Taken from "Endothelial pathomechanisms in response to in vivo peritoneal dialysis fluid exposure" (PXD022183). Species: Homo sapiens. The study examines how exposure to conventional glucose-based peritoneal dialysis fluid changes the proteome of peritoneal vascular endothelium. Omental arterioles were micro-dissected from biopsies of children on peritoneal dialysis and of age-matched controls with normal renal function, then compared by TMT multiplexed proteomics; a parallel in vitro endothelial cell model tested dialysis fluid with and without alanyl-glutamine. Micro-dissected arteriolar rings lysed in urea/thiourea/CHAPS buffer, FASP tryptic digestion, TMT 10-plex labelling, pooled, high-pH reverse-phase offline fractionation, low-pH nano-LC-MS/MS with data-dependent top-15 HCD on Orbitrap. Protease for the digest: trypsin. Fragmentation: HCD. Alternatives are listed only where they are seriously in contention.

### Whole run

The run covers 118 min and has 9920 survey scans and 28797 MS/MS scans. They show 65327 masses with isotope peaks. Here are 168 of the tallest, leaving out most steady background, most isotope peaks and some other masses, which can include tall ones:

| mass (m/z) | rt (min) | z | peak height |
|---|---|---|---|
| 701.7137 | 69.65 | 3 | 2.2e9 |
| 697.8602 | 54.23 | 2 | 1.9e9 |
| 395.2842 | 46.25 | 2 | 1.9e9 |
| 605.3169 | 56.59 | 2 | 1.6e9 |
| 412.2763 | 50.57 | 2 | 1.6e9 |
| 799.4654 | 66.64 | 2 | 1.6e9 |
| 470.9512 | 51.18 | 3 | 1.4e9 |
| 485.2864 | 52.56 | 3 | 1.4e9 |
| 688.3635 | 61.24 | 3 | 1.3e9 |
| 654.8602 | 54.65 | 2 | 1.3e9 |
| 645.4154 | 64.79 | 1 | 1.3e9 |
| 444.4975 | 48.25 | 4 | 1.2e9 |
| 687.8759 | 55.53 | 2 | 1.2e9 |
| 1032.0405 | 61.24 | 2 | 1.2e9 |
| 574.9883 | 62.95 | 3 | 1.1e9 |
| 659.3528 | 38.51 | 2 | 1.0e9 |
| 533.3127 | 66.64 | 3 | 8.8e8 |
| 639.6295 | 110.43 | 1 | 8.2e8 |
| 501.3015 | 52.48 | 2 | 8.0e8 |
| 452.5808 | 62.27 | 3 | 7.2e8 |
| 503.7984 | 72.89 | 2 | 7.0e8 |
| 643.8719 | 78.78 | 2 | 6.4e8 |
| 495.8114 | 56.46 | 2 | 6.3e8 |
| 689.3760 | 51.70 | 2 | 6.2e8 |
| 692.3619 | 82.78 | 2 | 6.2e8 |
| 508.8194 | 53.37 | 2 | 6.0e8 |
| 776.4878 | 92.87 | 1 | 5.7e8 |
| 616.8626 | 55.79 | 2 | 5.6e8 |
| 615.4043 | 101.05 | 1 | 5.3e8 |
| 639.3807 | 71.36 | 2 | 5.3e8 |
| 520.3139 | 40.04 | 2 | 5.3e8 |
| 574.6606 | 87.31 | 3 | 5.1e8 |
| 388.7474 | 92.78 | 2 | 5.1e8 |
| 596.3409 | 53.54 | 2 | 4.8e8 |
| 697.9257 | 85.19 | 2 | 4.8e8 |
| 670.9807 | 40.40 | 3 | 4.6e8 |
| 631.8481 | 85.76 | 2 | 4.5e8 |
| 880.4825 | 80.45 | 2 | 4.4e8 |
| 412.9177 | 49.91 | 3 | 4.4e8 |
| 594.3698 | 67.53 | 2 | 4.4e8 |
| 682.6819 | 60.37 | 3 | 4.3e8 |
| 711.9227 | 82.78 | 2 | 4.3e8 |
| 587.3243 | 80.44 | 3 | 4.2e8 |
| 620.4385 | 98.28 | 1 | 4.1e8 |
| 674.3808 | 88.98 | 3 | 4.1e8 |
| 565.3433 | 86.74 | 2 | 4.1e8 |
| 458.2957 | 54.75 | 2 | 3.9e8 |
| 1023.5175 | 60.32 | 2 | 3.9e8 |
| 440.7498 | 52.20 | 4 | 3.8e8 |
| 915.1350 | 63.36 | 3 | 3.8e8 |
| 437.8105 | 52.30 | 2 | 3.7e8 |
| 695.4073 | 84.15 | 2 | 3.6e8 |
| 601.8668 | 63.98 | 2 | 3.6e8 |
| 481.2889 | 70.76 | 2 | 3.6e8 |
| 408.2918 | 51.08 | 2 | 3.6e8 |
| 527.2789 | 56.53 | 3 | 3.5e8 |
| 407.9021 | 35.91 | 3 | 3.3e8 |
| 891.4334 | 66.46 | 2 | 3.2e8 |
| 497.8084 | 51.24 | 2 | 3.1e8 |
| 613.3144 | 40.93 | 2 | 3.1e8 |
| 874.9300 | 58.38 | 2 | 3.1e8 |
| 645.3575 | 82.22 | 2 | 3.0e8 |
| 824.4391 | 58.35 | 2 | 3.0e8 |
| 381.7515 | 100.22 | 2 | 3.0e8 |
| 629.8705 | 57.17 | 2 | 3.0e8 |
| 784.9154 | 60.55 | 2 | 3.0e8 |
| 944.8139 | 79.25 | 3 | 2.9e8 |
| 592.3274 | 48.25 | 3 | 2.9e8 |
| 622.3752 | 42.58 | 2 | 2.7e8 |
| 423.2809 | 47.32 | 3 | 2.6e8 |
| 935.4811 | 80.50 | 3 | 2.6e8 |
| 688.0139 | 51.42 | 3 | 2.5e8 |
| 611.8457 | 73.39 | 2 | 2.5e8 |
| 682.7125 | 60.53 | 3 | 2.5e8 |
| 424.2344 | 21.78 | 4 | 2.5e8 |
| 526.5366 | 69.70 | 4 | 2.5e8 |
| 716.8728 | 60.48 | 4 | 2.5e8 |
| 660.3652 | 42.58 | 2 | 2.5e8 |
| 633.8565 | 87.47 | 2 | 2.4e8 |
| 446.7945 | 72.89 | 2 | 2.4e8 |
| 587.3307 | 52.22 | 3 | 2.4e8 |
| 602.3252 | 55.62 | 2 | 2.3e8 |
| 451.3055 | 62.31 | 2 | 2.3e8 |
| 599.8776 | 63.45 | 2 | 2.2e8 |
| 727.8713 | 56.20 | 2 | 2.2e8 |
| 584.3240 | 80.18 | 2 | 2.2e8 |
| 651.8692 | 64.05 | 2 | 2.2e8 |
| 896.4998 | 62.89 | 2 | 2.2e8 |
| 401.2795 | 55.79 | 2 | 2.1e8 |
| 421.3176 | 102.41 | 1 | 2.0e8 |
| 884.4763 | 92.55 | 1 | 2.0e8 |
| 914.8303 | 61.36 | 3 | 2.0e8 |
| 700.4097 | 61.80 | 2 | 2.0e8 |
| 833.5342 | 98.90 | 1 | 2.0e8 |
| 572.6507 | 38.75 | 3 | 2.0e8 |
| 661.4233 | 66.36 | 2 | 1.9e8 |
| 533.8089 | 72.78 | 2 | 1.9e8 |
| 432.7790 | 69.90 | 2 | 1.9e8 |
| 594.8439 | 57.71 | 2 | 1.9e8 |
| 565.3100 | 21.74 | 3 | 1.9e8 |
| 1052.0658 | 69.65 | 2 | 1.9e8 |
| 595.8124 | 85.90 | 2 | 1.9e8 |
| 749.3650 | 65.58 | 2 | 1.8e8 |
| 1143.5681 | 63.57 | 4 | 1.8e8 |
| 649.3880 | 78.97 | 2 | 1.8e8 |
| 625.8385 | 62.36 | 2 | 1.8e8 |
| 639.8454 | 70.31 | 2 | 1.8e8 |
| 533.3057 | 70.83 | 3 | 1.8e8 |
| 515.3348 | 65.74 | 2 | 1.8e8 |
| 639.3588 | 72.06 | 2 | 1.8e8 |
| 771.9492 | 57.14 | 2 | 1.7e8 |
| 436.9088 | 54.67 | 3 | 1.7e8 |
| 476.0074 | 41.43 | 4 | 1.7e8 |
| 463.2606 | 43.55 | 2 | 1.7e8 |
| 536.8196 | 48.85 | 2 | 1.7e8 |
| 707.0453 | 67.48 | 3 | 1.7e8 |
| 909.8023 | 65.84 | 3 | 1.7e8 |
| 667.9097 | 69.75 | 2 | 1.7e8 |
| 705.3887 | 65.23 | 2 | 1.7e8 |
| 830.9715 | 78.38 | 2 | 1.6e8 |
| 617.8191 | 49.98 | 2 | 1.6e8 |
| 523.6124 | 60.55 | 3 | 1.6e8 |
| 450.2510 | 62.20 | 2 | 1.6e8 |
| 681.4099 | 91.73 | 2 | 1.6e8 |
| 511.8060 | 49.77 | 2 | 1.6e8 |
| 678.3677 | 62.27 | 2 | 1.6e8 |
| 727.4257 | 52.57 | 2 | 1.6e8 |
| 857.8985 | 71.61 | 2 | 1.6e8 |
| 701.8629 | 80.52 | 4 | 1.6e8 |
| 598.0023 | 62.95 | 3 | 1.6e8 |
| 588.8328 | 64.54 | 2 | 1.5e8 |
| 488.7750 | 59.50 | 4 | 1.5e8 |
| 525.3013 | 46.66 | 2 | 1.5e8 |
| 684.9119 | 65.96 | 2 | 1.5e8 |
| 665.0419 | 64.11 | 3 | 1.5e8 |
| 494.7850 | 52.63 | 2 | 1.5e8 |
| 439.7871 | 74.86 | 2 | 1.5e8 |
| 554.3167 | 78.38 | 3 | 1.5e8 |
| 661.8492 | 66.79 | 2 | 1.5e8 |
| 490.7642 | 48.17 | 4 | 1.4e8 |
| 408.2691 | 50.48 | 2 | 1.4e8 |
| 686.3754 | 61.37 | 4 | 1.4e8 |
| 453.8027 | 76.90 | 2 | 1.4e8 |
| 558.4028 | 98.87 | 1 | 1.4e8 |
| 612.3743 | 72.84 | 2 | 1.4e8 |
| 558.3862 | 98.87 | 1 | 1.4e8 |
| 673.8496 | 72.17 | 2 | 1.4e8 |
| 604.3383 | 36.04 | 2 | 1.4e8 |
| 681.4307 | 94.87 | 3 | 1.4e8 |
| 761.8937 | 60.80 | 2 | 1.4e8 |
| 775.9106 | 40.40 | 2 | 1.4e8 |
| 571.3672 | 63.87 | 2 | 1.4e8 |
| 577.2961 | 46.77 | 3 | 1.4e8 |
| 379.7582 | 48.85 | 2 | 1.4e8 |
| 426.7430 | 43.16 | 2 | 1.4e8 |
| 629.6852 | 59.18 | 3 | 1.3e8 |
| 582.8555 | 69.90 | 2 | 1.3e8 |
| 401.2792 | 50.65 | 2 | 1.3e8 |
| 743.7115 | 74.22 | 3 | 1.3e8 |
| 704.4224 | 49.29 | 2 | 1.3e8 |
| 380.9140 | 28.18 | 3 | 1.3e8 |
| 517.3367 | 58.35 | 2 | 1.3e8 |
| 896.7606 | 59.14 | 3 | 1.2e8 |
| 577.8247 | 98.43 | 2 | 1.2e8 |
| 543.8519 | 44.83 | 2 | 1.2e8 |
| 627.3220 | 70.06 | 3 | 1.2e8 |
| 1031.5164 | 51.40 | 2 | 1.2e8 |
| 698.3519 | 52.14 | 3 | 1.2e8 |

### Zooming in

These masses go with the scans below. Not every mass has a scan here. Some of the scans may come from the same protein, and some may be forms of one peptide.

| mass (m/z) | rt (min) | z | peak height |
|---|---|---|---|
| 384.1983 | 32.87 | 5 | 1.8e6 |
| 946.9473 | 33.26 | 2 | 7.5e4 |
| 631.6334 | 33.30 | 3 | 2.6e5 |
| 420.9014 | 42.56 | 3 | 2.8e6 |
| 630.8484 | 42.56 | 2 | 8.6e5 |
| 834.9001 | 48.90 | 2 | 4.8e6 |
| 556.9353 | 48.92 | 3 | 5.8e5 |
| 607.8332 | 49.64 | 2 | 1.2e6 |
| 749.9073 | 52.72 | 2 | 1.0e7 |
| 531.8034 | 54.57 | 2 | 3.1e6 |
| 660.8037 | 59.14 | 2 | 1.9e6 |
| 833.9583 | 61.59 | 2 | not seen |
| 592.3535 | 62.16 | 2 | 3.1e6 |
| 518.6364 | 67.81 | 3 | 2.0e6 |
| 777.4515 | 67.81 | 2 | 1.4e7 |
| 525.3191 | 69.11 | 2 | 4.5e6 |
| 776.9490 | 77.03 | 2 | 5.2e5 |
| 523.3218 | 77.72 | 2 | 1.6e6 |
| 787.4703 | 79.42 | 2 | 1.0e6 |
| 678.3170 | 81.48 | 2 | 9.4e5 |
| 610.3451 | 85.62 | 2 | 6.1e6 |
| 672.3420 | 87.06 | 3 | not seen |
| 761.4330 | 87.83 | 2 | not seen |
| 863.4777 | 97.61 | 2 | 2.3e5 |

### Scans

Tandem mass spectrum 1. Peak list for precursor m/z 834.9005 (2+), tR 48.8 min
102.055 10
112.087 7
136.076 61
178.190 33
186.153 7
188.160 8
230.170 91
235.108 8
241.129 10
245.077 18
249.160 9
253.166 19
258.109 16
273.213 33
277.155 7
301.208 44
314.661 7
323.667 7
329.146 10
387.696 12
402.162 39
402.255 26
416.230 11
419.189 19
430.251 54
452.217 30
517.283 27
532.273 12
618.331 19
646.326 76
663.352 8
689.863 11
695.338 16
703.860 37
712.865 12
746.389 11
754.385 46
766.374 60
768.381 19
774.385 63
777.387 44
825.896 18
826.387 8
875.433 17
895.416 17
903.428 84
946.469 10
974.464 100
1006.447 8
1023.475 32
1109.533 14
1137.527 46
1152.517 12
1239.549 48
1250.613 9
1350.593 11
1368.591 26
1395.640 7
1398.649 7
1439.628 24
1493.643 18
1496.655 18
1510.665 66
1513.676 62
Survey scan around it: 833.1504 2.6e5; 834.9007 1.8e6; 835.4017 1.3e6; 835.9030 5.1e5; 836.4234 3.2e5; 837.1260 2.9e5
Fragment assignments:
  419.189 y3
  532.273 y4
  695.338 y5
  766.374 y6
  895.416 y7
  1023.475 y8
  1152.517 y9
  1239.549 y10
  1368.591 y11
  301.208 b1
  430.251 b2
  517.283 b3
  646.326 b4
  774.385 b5
  903.428 b6
  974.464 b7
  1137.527 b8
  1250.613 b9
  703.860 b10^2
  768.381 b11^2
  245.077 y2-H2O
  402.162 y3-NH3
  1006.447 y8-NH3
  1350.593 y11-H2O
  273.213 a1
  402.255 a2
  618.331 a4
  746.389 a5
  875.433 a6
  946.469 a7
  1109.533 a8
  825.896 parent-H2O^2
  826.387 parent-NH3^2
  235.108 int AY
  249.160 int YL-CO
  258.109 int EQ
  277.155 int YL
  329.146 int QEA
  102.055 immonium E
  112.087 immonium R-NH3
  136.076 immonium Y
  230.170 cleaved tag
First choice: [+229.1629]-AESEQEAYLRED (99%)
Protein: Diablo IAP-binding mitochondrial protein (DIABLO, Q9NR28)

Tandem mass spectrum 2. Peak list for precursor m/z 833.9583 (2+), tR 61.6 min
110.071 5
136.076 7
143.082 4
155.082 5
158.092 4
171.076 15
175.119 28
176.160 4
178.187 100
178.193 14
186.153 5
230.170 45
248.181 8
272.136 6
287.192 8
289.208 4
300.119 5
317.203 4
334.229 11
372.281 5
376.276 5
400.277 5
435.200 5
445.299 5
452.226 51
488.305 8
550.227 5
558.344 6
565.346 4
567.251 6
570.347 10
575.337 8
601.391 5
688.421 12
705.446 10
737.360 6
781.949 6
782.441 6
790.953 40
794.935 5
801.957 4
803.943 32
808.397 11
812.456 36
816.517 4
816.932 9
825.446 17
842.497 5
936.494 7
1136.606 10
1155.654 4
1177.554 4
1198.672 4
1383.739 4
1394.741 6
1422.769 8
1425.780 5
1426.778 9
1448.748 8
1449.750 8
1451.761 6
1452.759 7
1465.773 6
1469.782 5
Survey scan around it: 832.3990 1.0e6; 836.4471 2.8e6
Fragment assignments: none
First choice: unassigned

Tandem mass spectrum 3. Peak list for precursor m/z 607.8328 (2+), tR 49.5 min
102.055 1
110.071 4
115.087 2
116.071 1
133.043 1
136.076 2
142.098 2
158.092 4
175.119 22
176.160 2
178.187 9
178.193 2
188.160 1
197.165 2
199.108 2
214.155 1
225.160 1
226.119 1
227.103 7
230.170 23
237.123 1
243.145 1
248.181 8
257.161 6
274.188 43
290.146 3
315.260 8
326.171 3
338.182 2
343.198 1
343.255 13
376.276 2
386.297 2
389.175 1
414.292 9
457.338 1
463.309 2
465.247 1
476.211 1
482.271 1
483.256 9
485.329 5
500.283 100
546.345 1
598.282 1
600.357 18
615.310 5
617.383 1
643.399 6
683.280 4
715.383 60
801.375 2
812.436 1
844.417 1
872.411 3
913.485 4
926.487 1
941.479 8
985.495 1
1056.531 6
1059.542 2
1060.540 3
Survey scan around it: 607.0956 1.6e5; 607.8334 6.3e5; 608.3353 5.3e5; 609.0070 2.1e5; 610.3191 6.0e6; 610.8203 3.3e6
Fragment assignments:
  175.119 y1
  274.188 y2
  500.283 y4
  615.310 y5
  801.375 y7
  872.411 y8
  343.255 b1
  414.292 b2
  485.329 b3
  600.357 b4
  715.383 b5
  812.436 b6
  941.479 b7
  158.092 y1-NH3
  257.161 y2-NH3
  482.271 y4-H2O
  483.256 y4-NH3
  598.282 y5-NH3
  315.260 a1
  386.297 a2
  457.338 a3
  913.485 a7
  199.108 int PE-CO
  227.103 int PE
  326.171 int PEV
  102.055 immonium E
  230.170 cleaved tag
First choice: [+229.1629]-LAADDPEVR (99%)
Protein: Ephrin-A1 (EFNA1, P20827)

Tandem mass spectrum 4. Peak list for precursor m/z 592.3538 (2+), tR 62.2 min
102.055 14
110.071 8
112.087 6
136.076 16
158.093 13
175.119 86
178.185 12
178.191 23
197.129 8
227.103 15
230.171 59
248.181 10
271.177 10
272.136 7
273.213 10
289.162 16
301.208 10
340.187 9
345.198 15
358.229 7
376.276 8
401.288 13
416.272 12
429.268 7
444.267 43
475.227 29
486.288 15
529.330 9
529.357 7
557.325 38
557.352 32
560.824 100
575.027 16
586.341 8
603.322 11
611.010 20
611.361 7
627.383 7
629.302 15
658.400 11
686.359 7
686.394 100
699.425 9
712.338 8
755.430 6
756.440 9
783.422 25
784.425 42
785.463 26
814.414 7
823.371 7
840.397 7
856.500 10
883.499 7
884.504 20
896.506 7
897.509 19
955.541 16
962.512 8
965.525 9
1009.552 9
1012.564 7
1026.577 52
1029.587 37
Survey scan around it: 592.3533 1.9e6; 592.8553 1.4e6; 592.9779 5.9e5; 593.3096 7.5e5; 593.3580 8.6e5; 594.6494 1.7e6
Fragment assignments:
  175.119 y1
  401.288 y3
  627.383 y5
  883.499 y9
  301.208 b1
  358.229 b2
  429.268 b3
  486.288 b4
  557.325 b5
  783.422 b7
  896.506 b8
  158.093 y1-NH3
  271.177 y2-NH3
  273.213 a1
  529.330 a5
  755.430 a7
  340.187 int PEL
  102.055 immonium E
  112.087 immonium R-NH3
  230.171 cleaved tag
First choice: [+229.1629]-AGAGAPELLR (99%)
Protein: Nuclear factor NF-kappa-B p100 subunit (NFKB2, Q00653)

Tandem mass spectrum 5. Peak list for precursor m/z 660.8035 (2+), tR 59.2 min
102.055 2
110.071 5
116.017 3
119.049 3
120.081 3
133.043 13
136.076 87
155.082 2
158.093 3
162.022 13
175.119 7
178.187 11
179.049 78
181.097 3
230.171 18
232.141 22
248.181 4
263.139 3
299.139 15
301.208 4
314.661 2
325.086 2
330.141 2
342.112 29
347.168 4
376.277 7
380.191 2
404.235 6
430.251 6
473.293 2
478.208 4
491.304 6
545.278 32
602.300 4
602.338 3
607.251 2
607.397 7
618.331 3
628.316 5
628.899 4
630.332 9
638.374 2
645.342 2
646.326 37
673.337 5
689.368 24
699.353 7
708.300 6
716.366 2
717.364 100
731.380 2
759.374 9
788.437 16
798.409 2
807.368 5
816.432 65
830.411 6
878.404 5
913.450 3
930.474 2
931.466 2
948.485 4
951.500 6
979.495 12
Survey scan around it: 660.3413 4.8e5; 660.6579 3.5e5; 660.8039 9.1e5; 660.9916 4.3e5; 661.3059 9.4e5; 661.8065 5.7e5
Fragment assignments:
  179.049 y1
  342.112 y2
  301.208 b1
  430.251 b2
  545.278 b3
  646.326 b4
  717.364 b5
  816.432 b6
  979.495 b7
  628.316 b4-H2O
  699.353 b5-H2O
  618.331 a4
  689.368 a5
  788.437 a6
  951.500 a7
  263.139 int VY
  102.055 immonium E
  133.043 immonium C(cam)
  136.076 immonium Y
  230.171 cleaved tag
First choice: [+229.1629]-AEDTAVYYC[+57.0215] (99%)
Protein: Immunoglobulin heavy variable 3-74 (IGHV3-74, A0A0B4J1X5) (or a close relative)

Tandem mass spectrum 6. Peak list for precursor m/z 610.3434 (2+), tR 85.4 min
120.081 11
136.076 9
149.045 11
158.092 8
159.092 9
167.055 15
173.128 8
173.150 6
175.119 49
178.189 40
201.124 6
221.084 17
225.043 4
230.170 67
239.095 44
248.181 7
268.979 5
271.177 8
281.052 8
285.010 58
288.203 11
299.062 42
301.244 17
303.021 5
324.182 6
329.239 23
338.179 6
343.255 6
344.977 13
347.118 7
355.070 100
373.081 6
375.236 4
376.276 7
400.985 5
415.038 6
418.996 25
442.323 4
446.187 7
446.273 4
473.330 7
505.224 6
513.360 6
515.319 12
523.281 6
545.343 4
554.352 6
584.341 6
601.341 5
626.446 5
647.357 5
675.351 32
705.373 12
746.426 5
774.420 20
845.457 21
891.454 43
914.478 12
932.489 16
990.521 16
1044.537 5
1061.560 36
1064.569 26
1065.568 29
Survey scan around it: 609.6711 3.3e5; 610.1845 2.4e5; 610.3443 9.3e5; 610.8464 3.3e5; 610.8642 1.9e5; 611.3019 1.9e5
Fragment assignments:
  175.119 y1
  288.203 y2
  375.236 y3
  446.273 y4
  545.343 y5
  705.373 y6
  891.454 y7
  329.239 b1
  515.319 b2
  675.351 b3
  774.420 b4
  845.457 b5
  932.489 b6
  158.092 y1-NH3
  271.177 y2-NH3
  914.478 b6-H2O
  301.244 a1
  647.357 a3
  746.426 a4
  601.341 parent-H2O^2
  446.187 int WC[+57.0215]V
  159.092 immonium W
  230.170 cleaved tag
First choice: [+229.1629]-VWC[+57.0215]VASLR (99%)
Protein: Coatomer subunit beta' (COPB2, P35606)

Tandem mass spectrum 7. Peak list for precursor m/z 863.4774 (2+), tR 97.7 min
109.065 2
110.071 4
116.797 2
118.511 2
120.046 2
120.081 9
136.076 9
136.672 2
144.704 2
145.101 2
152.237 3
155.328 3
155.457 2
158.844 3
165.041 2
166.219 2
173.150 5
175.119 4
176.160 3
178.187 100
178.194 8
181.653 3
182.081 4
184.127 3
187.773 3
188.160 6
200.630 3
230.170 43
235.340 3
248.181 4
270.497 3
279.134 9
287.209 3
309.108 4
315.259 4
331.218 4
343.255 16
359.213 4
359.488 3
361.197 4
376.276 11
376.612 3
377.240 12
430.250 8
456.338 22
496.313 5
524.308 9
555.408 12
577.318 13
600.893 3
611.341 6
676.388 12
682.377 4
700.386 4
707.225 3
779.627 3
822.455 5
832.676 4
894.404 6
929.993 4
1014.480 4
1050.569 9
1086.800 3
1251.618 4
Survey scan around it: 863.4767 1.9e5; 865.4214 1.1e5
Fragment assignments:
  376.276 y1
  822.455 y4
  1050.569 y6
  359.213 b1
  430.250 b2
  577.318 b3
  676.388 b4
  1251.618 b8
  331.218 a1
  120.081 immonium F
  230.170 cleaved tag
First choice: [+229.1629]-EAFVVEEW[+31.9898]VK[+229.1629] (85%)
Protein: Coatomer subunit beta' (COPB2, P35606)

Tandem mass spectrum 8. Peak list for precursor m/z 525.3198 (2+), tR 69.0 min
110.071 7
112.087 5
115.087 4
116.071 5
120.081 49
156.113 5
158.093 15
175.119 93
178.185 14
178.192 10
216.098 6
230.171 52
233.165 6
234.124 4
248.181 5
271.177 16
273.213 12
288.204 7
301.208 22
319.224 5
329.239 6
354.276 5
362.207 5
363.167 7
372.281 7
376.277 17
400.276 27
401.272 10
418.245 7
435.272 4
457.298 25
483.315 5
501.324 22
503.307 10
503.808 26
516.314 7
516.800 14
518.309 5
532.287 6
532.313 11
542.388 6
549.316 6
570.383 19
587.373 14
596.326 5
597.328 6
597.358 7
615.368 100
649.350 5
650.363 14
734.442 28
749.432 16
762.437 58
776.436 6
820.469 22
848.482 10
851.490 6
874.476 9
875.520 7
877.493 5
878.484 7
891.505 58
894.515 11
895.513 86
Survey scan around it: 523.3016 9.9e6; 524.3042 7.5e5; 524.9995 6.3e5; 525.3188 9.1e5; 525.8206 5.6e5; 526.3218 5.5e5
Fragment assignments:
  175.119 y1
  288.204 y2
  435.272 y3
  549.316 y4
  650.363 y5
  749.432 y6
  301.208 b1
  400.276 b2
  501.324 b3
  615.368 b4
  762.437 b5
  875.520 b6
  158.093 y1-NH3
  271.177 y2-NH3
  418.245 y3-NH3
  532.287 y4-NH3
  483.315 b3-H2O
  597.358 b4-H2O
  273.213 a1
  372.281 a2
  587.373 a4
  734.442 a5
  516.314 parent-H2O^2
  216.098 int TN
  363.167 int TNF
  112.087 immonium R-NH3
  120.081 immonium F
  230.171 cleaved tag
First choice: [+229.1629]-AVTNFIR (99%)
Protein: Mast cell carboxypeptidase A (CPA3, P15088)

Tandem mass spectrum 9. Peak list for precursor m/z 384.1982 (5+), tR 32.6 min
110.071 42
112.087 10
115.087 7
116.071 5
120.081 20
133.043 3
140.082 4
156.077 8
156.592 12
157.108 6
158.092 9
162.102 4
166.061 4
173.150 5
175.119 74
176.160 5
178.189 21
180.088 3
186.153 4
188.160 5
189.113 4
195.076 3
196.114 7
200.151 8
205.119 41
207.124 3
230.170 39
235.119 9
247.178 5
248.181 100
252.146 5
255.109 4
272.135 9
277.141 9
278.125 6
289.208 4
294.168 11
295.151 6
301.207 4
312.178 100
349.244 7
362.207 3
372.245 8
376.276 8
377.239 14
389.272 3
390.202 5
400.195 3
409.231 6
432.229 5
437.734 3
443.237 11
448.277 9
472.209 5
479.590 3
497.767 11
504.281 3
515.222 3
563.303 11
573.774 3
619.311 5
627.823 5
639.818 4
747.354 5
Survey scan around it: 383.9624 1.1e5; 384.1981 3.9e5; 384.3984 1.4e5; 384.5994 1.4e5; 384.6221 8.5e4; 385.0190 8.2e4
Fragment assignments: none
First choice: unassigned

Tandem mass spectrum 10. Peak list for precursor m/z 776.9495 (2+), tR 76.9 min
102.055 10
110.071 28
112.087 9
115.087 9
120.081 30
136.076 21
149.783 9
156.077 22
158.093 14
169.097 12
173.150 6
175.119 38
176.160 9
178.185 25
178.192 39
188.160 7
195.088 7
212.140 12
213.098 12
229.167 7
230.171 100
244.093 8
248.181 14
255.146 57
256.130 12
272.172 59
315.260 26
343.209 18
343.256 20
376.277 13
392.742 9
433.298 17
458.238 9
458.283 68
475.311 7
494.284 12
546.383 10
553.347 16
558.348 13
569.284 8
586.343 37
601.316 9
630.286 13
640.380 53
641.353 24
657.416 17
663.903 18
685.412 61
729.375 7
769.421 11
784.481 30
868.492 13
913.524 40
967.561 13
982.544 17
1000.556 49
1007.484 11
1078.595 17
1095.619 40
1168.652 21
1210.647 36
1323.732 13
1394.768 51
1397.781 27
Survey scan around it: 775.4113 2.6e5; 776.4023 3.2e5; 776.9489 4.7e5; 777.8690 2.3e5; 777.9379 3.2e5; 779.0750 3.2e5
Fragment assignments:
  175.119 y1
  272.172 y2
  553.347 y5
  640.380 y6
  769.421 y7
  868.492 y8
  967.561 y9
  1095.619 y10
  1210.647 y11
  343.256 b1
  458.283 b2
  586.343 b3
  685.412 b4
  784.481 b5
  913.524 b6
  1000.556 b7
  1168.652 b9
  158.093 y1-NH3
  255.146 y2-NH3
  1078.595 y10-NH3
  982.544 b7-H2O
  315.260 a1
  558.348 a3
  657.416 a4
  169.097 int PA
  244.093 int DQ
  256.130 int SPA
  102.055 immonium E
  112.087 immonium R-NH3
  230.171 cleaved tag
First choice: [+229.1629]-LDQVVESPAIPR (99%)
Protein: Ankyrin-1 (ANK1, P16157)

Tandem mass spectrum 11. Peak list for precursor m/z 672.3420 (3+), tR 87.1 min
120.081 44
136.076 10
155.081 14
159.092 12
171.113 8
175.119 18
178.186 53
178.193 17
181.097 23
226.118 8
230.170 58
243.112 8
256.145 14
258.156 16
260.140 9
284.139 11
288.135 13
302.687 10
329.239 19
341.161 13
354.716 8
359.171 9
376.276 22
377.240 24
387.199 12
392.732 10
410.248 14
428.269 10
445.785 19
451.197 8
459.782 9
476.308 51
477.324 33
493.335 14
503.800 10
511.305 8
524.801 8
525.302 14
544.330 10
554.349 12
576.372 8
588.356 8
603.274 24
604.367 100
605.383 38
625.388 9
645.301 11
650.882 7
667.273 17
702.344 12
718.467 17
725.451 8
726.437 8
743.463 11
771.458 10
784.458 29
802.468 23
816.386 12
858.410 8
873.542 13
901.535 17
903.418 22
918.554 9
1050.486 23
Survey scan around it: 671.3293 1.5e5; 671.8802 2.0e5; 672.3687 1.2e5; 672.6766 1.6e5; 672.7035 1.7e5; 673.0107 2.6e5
Fragment assignments:
  175.119 y1
  451.197 y3
  667.273 y5
  377.240 b1
  476.308 b2
  604.367 b3
  802.468 b5
  901.535 b6
  258.156 y2-CH4SO
  387.199 y3-CH4SO
  603.274 y5-CH4SO
  702.344 y6-CH4SO
  816.386 y7-CH4SO
  903.418 y8-CH4SO
  1050.486 y9-CH4SO
  784.458 b5-H2O
  576.372 a3
  873.542 a6
  120.081 immonium F
  230.170 cleaved tag
First choice: [+229.1629]-FVQPTVFSNVTDEM[+15.9949]R (99%)
Protein: Aldehyde dehydrogenase 1A1 (ALDH1A1, P00352)

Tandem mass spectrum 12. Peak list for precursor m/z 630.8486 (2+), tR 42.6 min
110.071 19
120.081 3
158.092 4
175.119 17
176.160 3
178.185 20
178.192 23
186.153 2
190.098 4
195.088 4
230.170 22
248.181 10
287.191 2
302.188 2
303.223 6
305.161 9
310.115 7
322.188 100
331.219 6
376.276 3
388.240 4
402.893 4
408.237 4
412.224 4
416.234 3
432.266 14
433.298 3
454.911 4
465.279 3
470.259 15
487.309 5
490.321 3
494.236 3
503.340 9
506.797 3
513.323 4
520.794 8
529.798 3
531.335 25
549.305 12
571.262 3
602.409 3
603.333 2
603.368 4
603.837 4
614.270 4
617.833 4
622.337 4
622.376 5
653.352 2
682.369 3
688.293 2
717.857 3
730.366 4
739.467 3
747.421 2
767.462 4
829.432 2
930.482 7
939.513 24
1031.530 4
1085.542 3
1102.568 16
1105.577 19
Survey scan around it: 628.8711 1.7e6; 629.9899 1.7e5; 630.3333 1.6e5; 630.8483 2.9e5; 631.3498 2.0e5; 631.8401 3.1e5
Fragment assignments:
  175.119 y1
  322.188 y2
  494.236 y4
  730.366 y6
  829.432 y7
  930.482 y8
  331.219 b1
  432.266 b2
  531.335 b3
  767.462 b5
  939.513 b7
  470.259 b7^2
  158.092 y1-NH3
  305.161 y2-NH3
  614.270 y5-NH3
  513.323 b3-H2O
  303.223 a1
  503.340 a3
  739.467 a5
  622.337 parent-NH3^2
  195.088 int HG
  310.115 int HGD
  110.071 immonium H
  120.081 immonium F
  230.170 cleaved tag
First choice: [+229.1629]-TTVVHGDFR (99%)
Protein: Acyl-CoA dehydrogenase family member 10 (ACAD10, Q6JQN1)

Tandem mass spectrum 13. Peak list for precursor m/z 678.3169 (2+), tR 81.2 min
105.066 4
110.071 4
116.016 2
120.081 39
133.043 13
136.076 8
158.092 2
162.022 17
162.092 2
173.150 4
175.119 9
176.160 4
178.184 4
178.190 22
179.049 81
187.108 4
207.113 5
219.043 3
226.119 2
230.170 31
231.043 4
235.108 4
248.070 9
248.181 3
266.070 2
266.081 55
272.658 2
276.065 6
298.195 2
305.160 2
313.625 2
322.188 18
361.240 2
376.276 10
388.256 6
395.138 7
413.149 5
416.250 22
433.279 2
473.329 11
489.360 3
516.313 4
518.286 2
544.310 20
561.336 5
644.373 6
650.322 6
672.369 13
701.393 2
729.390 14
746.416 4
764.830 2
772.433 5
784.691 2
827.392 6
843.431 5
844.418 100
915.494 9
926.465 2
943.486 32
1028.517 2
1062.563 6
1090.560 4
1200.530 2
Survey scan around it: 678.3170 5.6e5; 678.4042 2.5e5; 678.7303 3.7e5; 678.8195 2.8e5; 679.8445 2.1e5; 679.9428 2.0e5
Fragment assignments:
  179.049 y1
  266.081 y2
  413.149 y3
  416.250 b1
  544.310 b2
  844.418 b5
  943.486 b6
  1090.560 b7
  248.070 y2-H2O
  395.138 y3-H2O
  827.392 b5-NH3
  926.465 b6-NH3
  388.256 a1
  516.313 a2
  915.494 a6
  1062.563 a7
  207.113 int FS-CO
  235.108 int FS
  120.081 immonium F
  133.043 immonium C(cam)
  230.170 cleaved tag
First choice: [+229.1629]-WQEGNVFSC[+57.0215] (99%)
Protein: Immunoglobulin heavy constant gamma 4 (IGHG4, P01861)

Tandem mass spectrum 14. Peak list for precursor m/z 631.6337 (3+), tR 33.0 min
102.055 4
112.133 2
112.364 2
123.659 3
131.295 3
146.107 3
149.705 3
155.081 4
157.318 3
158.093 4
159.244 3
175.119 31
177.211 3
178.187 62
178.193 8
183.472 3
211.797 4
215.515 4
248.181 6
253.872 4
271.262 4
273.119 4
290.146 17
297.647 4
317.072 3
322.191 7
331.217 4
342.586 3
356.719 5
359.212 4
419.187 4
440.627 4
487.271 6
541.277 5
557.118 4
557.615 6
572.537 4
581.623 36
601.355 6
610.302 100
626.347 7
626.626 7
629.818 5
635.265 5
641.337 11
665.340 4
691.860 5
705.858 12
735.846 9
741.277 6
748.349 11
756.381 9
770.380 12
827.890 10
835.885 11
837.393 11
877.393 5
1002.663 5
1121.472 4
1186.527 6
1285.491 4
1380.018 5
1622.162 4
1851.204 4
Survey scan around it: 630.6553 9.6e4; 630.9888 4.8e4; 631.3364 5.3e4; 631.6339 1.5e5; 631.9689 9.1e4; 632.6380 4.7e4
Fragment assignments:
  175.119 y1
  290.146 y2
  419.187 y3
  635.265 y5
  748.349 y6
  877.393 y7
  359.212 b1
  487.271 b2
  322.191 b3^2
  629.818 b8^2
  158.093 y1-NH3
  273.119 y2-NH3
  1186.527 y10-CH4SO
  626.347 b3-NH3
  331.217 a1
  610.302 parent-CH4SO^3
  102.055 immonium E
First choice: [+229.1629]-EQRPM[+15.9949]EELSEEDR (99%)
Protein: Formin-like protein 1 (FMNL1, O95466)

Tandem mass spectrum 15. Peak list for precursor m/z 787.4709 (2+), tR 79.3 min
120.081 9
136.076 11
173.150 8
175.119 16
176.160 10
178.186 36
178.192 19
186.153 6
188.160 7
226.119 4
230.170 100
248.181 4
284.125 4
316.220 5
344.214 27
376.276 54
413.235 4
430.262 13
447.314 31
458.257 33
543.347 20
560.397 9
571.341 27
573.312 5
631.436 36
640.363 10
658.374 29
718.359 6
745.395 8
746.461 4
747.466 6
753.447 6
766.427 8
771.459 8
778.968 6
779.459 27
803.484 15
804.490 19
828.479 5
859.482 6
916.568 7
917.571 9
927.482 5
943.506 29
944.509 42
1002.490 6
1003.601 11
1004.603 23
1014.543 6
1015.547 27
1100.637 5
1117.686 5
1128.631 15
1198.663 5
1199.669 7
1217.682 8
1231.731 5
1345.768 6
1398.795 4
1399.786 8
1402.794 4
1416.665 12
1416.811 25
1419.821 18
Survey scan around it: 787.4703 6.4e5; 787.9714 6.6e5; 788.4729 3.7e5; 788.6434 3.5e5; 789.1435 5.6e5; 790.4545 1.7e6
Fragment assignments:
  376.276 y1
  447.314 y2
  560.397 y3
  631.436 y4
  746.461 y5
  803.484 y6
  916.568 y7
  1003.601 y8
  344.214 b1
  458.257 b2
  571.341 b3
  658.374 b4
  771.459 b5
  828.479 b6
  943.506 b7
  1014.543 b8
  1198.663 b10
  640.363 b4-H2O
  753.447 b5-H2O
  316.220 a1
  430.262 a2
  543.347 a3
  230.170 cleaved tag
First choice: [+229.1629]-NNLSLGDALAK[+229.1629] (99%)
Protein: Patatin-like phospholipase domain-containing protein 2 (PNPLA2, Q96AD5)

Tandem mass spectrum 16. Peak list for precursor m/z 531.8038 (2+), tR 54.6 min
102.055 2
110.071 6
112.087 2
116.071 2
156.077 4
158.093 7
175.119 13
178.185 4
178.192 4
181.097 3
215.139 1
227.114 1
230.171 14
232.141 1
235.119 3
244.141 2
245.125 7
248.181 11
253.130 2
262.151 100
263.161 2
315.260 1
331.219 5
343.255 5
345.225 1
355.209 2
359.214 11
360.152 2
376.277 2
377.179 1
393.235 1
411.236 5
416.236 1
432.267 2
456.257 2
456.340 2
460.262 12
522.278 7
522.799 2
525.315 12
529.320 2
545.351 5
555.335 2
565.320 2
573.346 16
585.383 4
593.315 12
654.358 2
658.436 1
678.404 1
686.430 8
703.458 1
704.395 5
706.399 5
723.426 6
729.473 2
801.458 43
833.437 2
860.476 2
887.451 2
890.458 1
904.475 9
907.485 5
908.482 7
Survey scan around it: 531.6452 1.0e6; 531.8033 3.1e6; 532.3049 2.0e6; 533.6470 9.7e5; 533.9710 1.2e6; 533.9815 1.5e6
Fragment assignments:
  175.119 y1
  262.151 y2
  377.179 y3
  704.395 y6
  359.214 b1
  460.262 b2
  573.346 b3
  686.430 b4
  801.458 b5
  158.093 y1-NH3
  244.141 y2-H2O
  245.125 y2-NH3
  360.152 y3-NH3
  555.335 b3-H2O
  331.219 a1
  432.267 a2
  545.351 a3
  658.436 a4
  522.799 parent-H2O^2
  215.139 int TL
  102.055 immonium E
  112.087 immonium R-NH3
  230.171 cleaved tag
First choice: [+229.1629]-ETLLDSR (99%)
Protein: Exportin-4 (XPO4, Q9C0E2)

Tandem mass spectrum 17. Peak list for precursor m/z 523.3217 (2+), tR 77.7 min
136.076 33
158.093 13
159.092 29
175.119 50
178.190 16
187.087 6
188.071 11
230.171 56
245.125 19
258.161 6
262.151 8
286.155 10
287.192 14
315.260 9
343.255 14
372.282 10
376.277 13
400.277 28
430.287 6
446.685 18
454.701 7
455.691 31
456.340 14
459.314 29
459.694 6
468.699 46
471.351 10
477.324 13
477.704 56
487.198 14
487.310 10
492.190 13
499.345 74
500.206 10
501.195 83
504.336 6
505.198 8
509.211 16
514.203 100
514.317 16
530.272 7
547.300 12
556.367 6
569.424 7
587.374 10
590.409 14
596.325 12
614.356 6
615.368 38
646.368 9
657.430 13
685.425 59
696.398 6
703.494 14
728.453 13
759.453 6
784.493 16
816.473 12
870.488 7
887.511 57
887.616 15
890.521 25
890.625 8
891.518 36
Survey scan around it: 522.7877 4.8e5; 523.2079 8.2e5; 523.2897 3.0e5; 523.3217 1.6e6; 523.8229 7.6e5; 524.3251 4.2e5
Fragment assignments:
  175.119 y1
  262.151 y2
  547.300 y4
  646.368 y5
  759.453 y6
  287.192 b1
  400.277 b2
  499.345 b3
  685.425 b4
  784.493 b5
  158.093 y1-NH3
  245.125 y2-NH3
  530.272 y4-NH3
  372.282 a2
  471.351 a3
  657.430 a4
  514.317 parent-H2O^2
  159.092 immonium W
  230.171 cleaved tag
First choice: [+229.1629]-GLVWVSR (99%)
Protein: Immunoglobulin heavy variable 3-74 (IGHV3-74, A0A0B4J1X5)

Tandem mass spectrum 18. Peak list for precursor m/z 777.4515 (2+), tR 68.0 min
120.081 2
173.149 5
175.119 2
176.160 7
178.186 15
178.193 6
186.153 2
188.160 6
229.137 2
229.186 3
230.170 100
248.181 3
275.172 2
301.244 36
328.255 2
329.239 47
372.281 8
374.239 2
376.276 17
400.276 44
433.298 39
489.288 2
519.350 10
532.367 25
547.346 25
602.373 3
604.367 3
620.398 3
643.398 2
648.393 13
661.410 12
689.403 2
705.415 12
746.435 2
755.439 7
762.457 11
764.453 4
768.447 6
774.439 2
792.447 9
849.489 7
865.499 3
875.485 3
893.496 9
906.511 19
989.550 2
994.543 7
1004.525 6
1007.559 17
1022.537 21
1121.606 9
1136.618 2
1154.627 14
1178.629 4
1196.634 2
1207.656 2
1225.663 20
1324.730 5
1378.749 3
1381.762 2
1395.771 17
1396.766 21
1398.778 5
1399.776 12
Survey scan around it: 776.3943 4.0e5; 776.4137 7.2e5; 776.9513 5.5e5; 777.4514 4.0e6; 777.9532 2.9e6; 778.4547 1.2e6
Fragment assignments:
  376.276 y1
  433.298 y2
  532.367 y3
  661.410 y4
  762.457 y5
  849.489 y6
  906.511 y7
  1007.559 y8
  1154.627 y9
  1225.663 y10
  329.239 b1
  400.276 b2
  547.346 b3
  648.393 b4
  705.415 b5
  792.447 b6
  893.496 b7
  1022.537 b8
  1121.606 b9
  1178.629 b10
  643.398 y4-H2O
  989.550 y8-H2O
  1136.618 y9-H2O
  1207.656 y10-H2O
  774.439 b6-H2O
  875.485 b7-H2O
  1004.525 b8-H2O
  301.244 a1
  372.281 a2
  519.350 a3
  620.398 a4
  764.453 a6
  865.499 a7
  994.543 a8
  768.447 parent-H2O^2
  120.081 immonium F
  230.170 cleaved tag
First choice: [+229.1629]-VAFTGSTEVGK[+229.1629] (99%)
Protein: Aldehyde dehydrogenase 1A1 (ALDH1A1, P00352)

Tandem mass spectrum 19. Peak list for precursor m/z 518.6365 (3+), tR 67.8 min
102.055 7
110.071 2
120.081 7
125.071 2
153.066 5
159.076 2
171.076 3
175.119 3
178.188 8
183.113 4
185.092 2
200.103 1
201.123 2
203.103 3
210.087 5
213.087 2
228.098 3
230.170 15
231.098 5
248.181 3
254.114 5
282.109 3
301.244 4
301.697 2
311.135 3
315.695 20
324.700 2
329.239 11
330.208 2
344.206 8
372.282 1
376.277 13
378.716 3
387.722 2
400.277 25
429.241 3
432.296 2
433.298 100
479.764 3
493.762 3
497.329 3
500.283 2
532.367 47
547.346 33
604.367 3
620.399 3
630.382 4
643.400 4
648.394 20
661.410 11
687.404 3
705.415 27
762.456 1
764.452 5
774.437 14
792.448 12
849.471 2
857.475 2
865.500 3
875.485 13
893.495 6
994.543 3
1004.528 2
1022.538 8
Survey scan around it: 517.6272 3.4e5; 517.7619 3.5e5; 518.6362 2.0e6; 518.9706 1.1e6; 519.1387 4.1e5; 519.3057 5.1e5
The same neutral mass as scan 18, at another charge and at about the same time. The peaks in common include scan 18's b6, b7, b8, y1, y2, y3, y4 and y5.
Fragment assignments:
  376.277 y1
  433.298 y2
  532.367 y3
  661.410 y4
  762.456 y5
  329.239 b1
  400.277 b2
  547.346 b3
  648.394 b4
  705.415 b5
  792.448 b6
  893.495 b7
  1022.538 b8
  643.400 y4-H2O
  630.382 b4-H2O
  687.404 b5-H2O
  774.437 b6-H2O
  875.485 b7-H2O
  1004.528 b8-H2O
  301.244 a1
  372.282 a2
  620.399 a4
  764.452 a6
  865.500 a7
  994.543 a8
  159.076 int TG
  203.103 int TE-CO
  213.087 int TE-H2O
  231.098 int TE
  102.055 immonium E
  120.081 immonium F
  230.170 cleaved tag
First choice: [+229.1629]-VAFTGSTEVGK[+229.1629] (98%)
Protein: Aldehyde dehydrogenase 1A1 (ALDH1A1, P00352)

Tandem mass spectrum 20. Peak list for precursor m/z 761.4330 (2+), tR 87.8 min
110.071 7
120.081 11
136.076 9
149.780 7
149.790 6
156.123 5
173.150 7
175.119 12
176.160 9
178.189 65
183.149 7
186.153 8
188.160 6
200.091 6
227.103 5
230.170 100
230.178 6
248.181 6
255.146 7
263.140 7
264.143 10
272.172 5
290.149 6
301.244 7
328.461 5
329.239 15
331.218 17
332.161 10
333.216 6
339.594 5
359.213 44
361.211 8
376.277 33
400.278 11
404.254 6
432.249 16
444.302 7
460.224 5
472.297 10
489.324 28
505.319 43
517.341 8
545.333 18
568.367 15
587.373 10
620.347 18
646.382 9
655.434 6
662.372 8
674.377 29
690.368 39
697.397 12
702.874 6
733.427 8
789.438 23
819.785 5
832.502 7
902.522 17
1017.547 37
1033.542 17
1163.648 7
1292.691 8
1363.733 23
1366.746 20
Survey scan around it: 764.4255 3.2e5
Fragment assignments:
  376.277 y1
  505.319 y2
  620.347 y3
  733.427 y4
  832.502 y5
  1163.648 y7
  359.213 b1
  472.297 b2
  690.368 b3
  789.438 b4
  902.522 b5
  1017.547 b6
  1033.542 y6-NH3
  331.218 a1
  444.302 a2
  662.372 a3
  230.170 cleaved tag
First choice: [+229.1629]-ELW[+31.9898]VIDEK[+229.1629] (90%)
Protein: Electron transfer flavoprotein-ubiquinone oxidoreductase, mitochondrial (ETFDH, Q16134)

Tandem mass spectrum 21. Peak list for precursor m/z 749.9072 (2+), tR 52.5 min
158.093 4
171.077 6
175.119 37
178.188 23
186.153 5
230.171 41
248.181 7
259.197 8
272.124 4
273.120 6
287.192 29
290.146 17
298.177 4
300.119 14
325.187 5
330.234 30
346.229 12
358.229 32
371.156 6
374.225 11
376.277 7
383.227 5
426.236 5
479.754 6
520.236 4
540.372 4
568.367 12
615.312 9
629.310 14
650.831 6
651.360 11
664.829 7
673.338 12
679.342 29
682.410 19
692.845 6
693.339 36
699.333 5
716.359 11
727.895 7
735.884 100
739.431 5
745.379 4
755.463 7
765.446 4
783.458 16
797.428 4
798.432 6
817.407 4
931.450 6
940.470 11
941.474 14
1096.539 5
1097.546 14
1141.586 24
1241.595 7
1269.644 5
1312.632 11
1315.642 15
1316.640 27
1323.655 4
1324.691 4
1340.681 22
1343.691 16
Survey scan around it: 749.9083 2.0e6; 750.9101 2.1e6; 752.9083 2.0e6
Fragment assignments:
  175.119 y1
  290.146 y2
  520.236 y4
  716.359 y6
  817.407 y7
  931.450 y8
  1141.586 y10
  287.192 b1
  358.229 b2
  568.367 b4
  682.410 b5
  783.458 b6
  1324.691 b11
  158.093 y1-NH3
  273.120 y2-NH3
  699.333 y6-NH3
  765.446 b6-H2O
  259.197 a1
  330.234 a2
  540.372 a4
  755.463 a6
  298.177 int TPV
  325.187 int PLN
  426.236 int PLNT
  230.171 cleaved tag
First choice: [+229.1629]-GAPLNTPVTEDR (99%)
Protein: Electron transfer flavoprotein-ubiquinone oxidoreductase, mitochondrial (ETFDH, Q16134)

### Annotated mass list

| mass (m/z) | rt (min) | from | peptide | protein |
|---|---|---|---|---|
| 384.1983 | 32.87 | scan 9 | unlabelled | - |
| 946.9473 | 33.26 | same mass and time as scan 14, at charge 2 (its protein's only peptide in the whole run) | [+229.1629]-EQRPM[+15.9949]EELSEEDR | FMNL1 (rests on one peptide) |
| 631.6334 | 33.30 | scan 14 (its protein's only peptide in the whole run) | [+229.1629]-EQRPM[+15.9949]EELSEEDR | FMNL1 (rests on one peptide) |
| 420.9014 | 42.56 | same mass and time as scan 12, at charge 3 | [+229.1629]-TTVVHGDFR | ACAD10 |
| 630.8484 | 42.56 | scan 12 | [+229.1629]-TTVVHGDFR | ACAD10 |
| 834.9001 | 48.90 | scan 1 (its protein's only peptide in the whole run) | [+229.1629]-AESEQEAYLRED | DIABLO (rests on one peptide) |
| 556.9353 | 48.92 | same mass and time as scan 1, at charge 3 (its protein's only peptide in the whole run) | [+229.1629]-AESEQEAYLRED | DIABLO (rests on one peptide) |
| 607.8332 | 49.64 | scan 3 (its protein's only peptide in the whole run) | [+229.1629]-LAADDPEVR | EFNA1 (rests on one peptide) |
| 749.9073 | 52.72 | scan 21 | [+229.1629]-GAPLNTPVTEDR | ETFDH |
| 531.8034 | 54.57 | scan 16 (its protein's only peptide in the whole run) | [+229.1629]-ETLLDSR | XPO4 (rests on one peptide) |
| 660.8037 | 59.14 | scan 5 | [+229.1629]-AEDTAVYYC[+57.0215] | IGHV3-74 (or a close relative) |
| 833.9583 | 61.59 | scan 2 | unlabelled | - |
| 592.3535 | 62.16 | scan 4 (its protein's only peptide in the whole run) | [+229.1629]-AGAGAPELLR | NFKB2 (rests on one peptide) |
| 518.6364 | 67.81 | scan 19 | [+229.1629]-VAFTGSTEVGK[+229.1629] | ALDH1A1 |
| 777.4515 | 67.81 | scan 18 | [+229.1629]-VAFTGSTEVGK[+229.1629] | ALDH1A1 |
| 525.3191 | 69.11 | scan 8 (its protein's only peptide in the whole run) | [+229.1629]-AVTNFIR | CPA3 (rests on one peptide) |
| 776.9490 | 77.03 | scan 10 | [+229.1629]-LDQVVESPAIPR | ANK1 |
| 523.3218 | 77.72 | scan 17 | [+229.1629]-GLVWVSR | IGHV3-74 |
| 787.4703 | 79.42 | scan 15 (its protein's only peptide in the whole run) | [+229.1629]-NNLSLGDALAK[+229.1629] | PNPLA2 (rests on one peptide) |
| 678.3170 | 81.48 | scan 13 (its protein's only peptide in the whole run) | [+229.1629]-WQEGNVFSC[+57.0215] | IGHG4 (rests on one peptide) |
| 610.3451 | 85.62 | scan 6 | [+229.1629]-VWC[+57.0215]VASLR | COPB2 |
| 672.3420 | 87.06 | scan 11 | [+229.1629]-FVQPTVFSNVTDEM[+15.9949]R | ALDH1A1 |
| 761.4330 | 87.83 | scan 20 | [+229.1629]-ELW[+31.9898]VIDEK[+229.1629] | ETFDH |
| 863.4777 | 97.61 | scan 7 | [+229.1629]-EAFVVEEW[+31.9898]VK[+229.1629] | COPB2 |

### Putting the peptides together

- Scans 5 and 17: 2 peptides of Immunoglobulin heavy variable 3-74 (IGHV3-74, A0A0B4J1X5). These scans cover residues 63-69 and 107-115 of its 117 residues. 1 of the peptides could also come from a close relative.
- Scans 6 and 7: 2 peptides of Coatomer subunit beta' (COPB2, P35606). These scans cover residues 274-281 and 803-812 of its 906 residues.
- Scans 11, 18 and 19: 2 peptides of Aldehyde dehydrogenase 1A1 (ALDH1A1, P00352). These scans cover residues 242-252 and 381-395 of its 501 residues.
- Scans 20 and 21: 2 peptides of Electron transfer flavoprotein-ubiquinone oxidoreductase, mitochondrial (ETFDH, Q16134). These scans cover residues 135-146 and 277-284 of its 617 residues.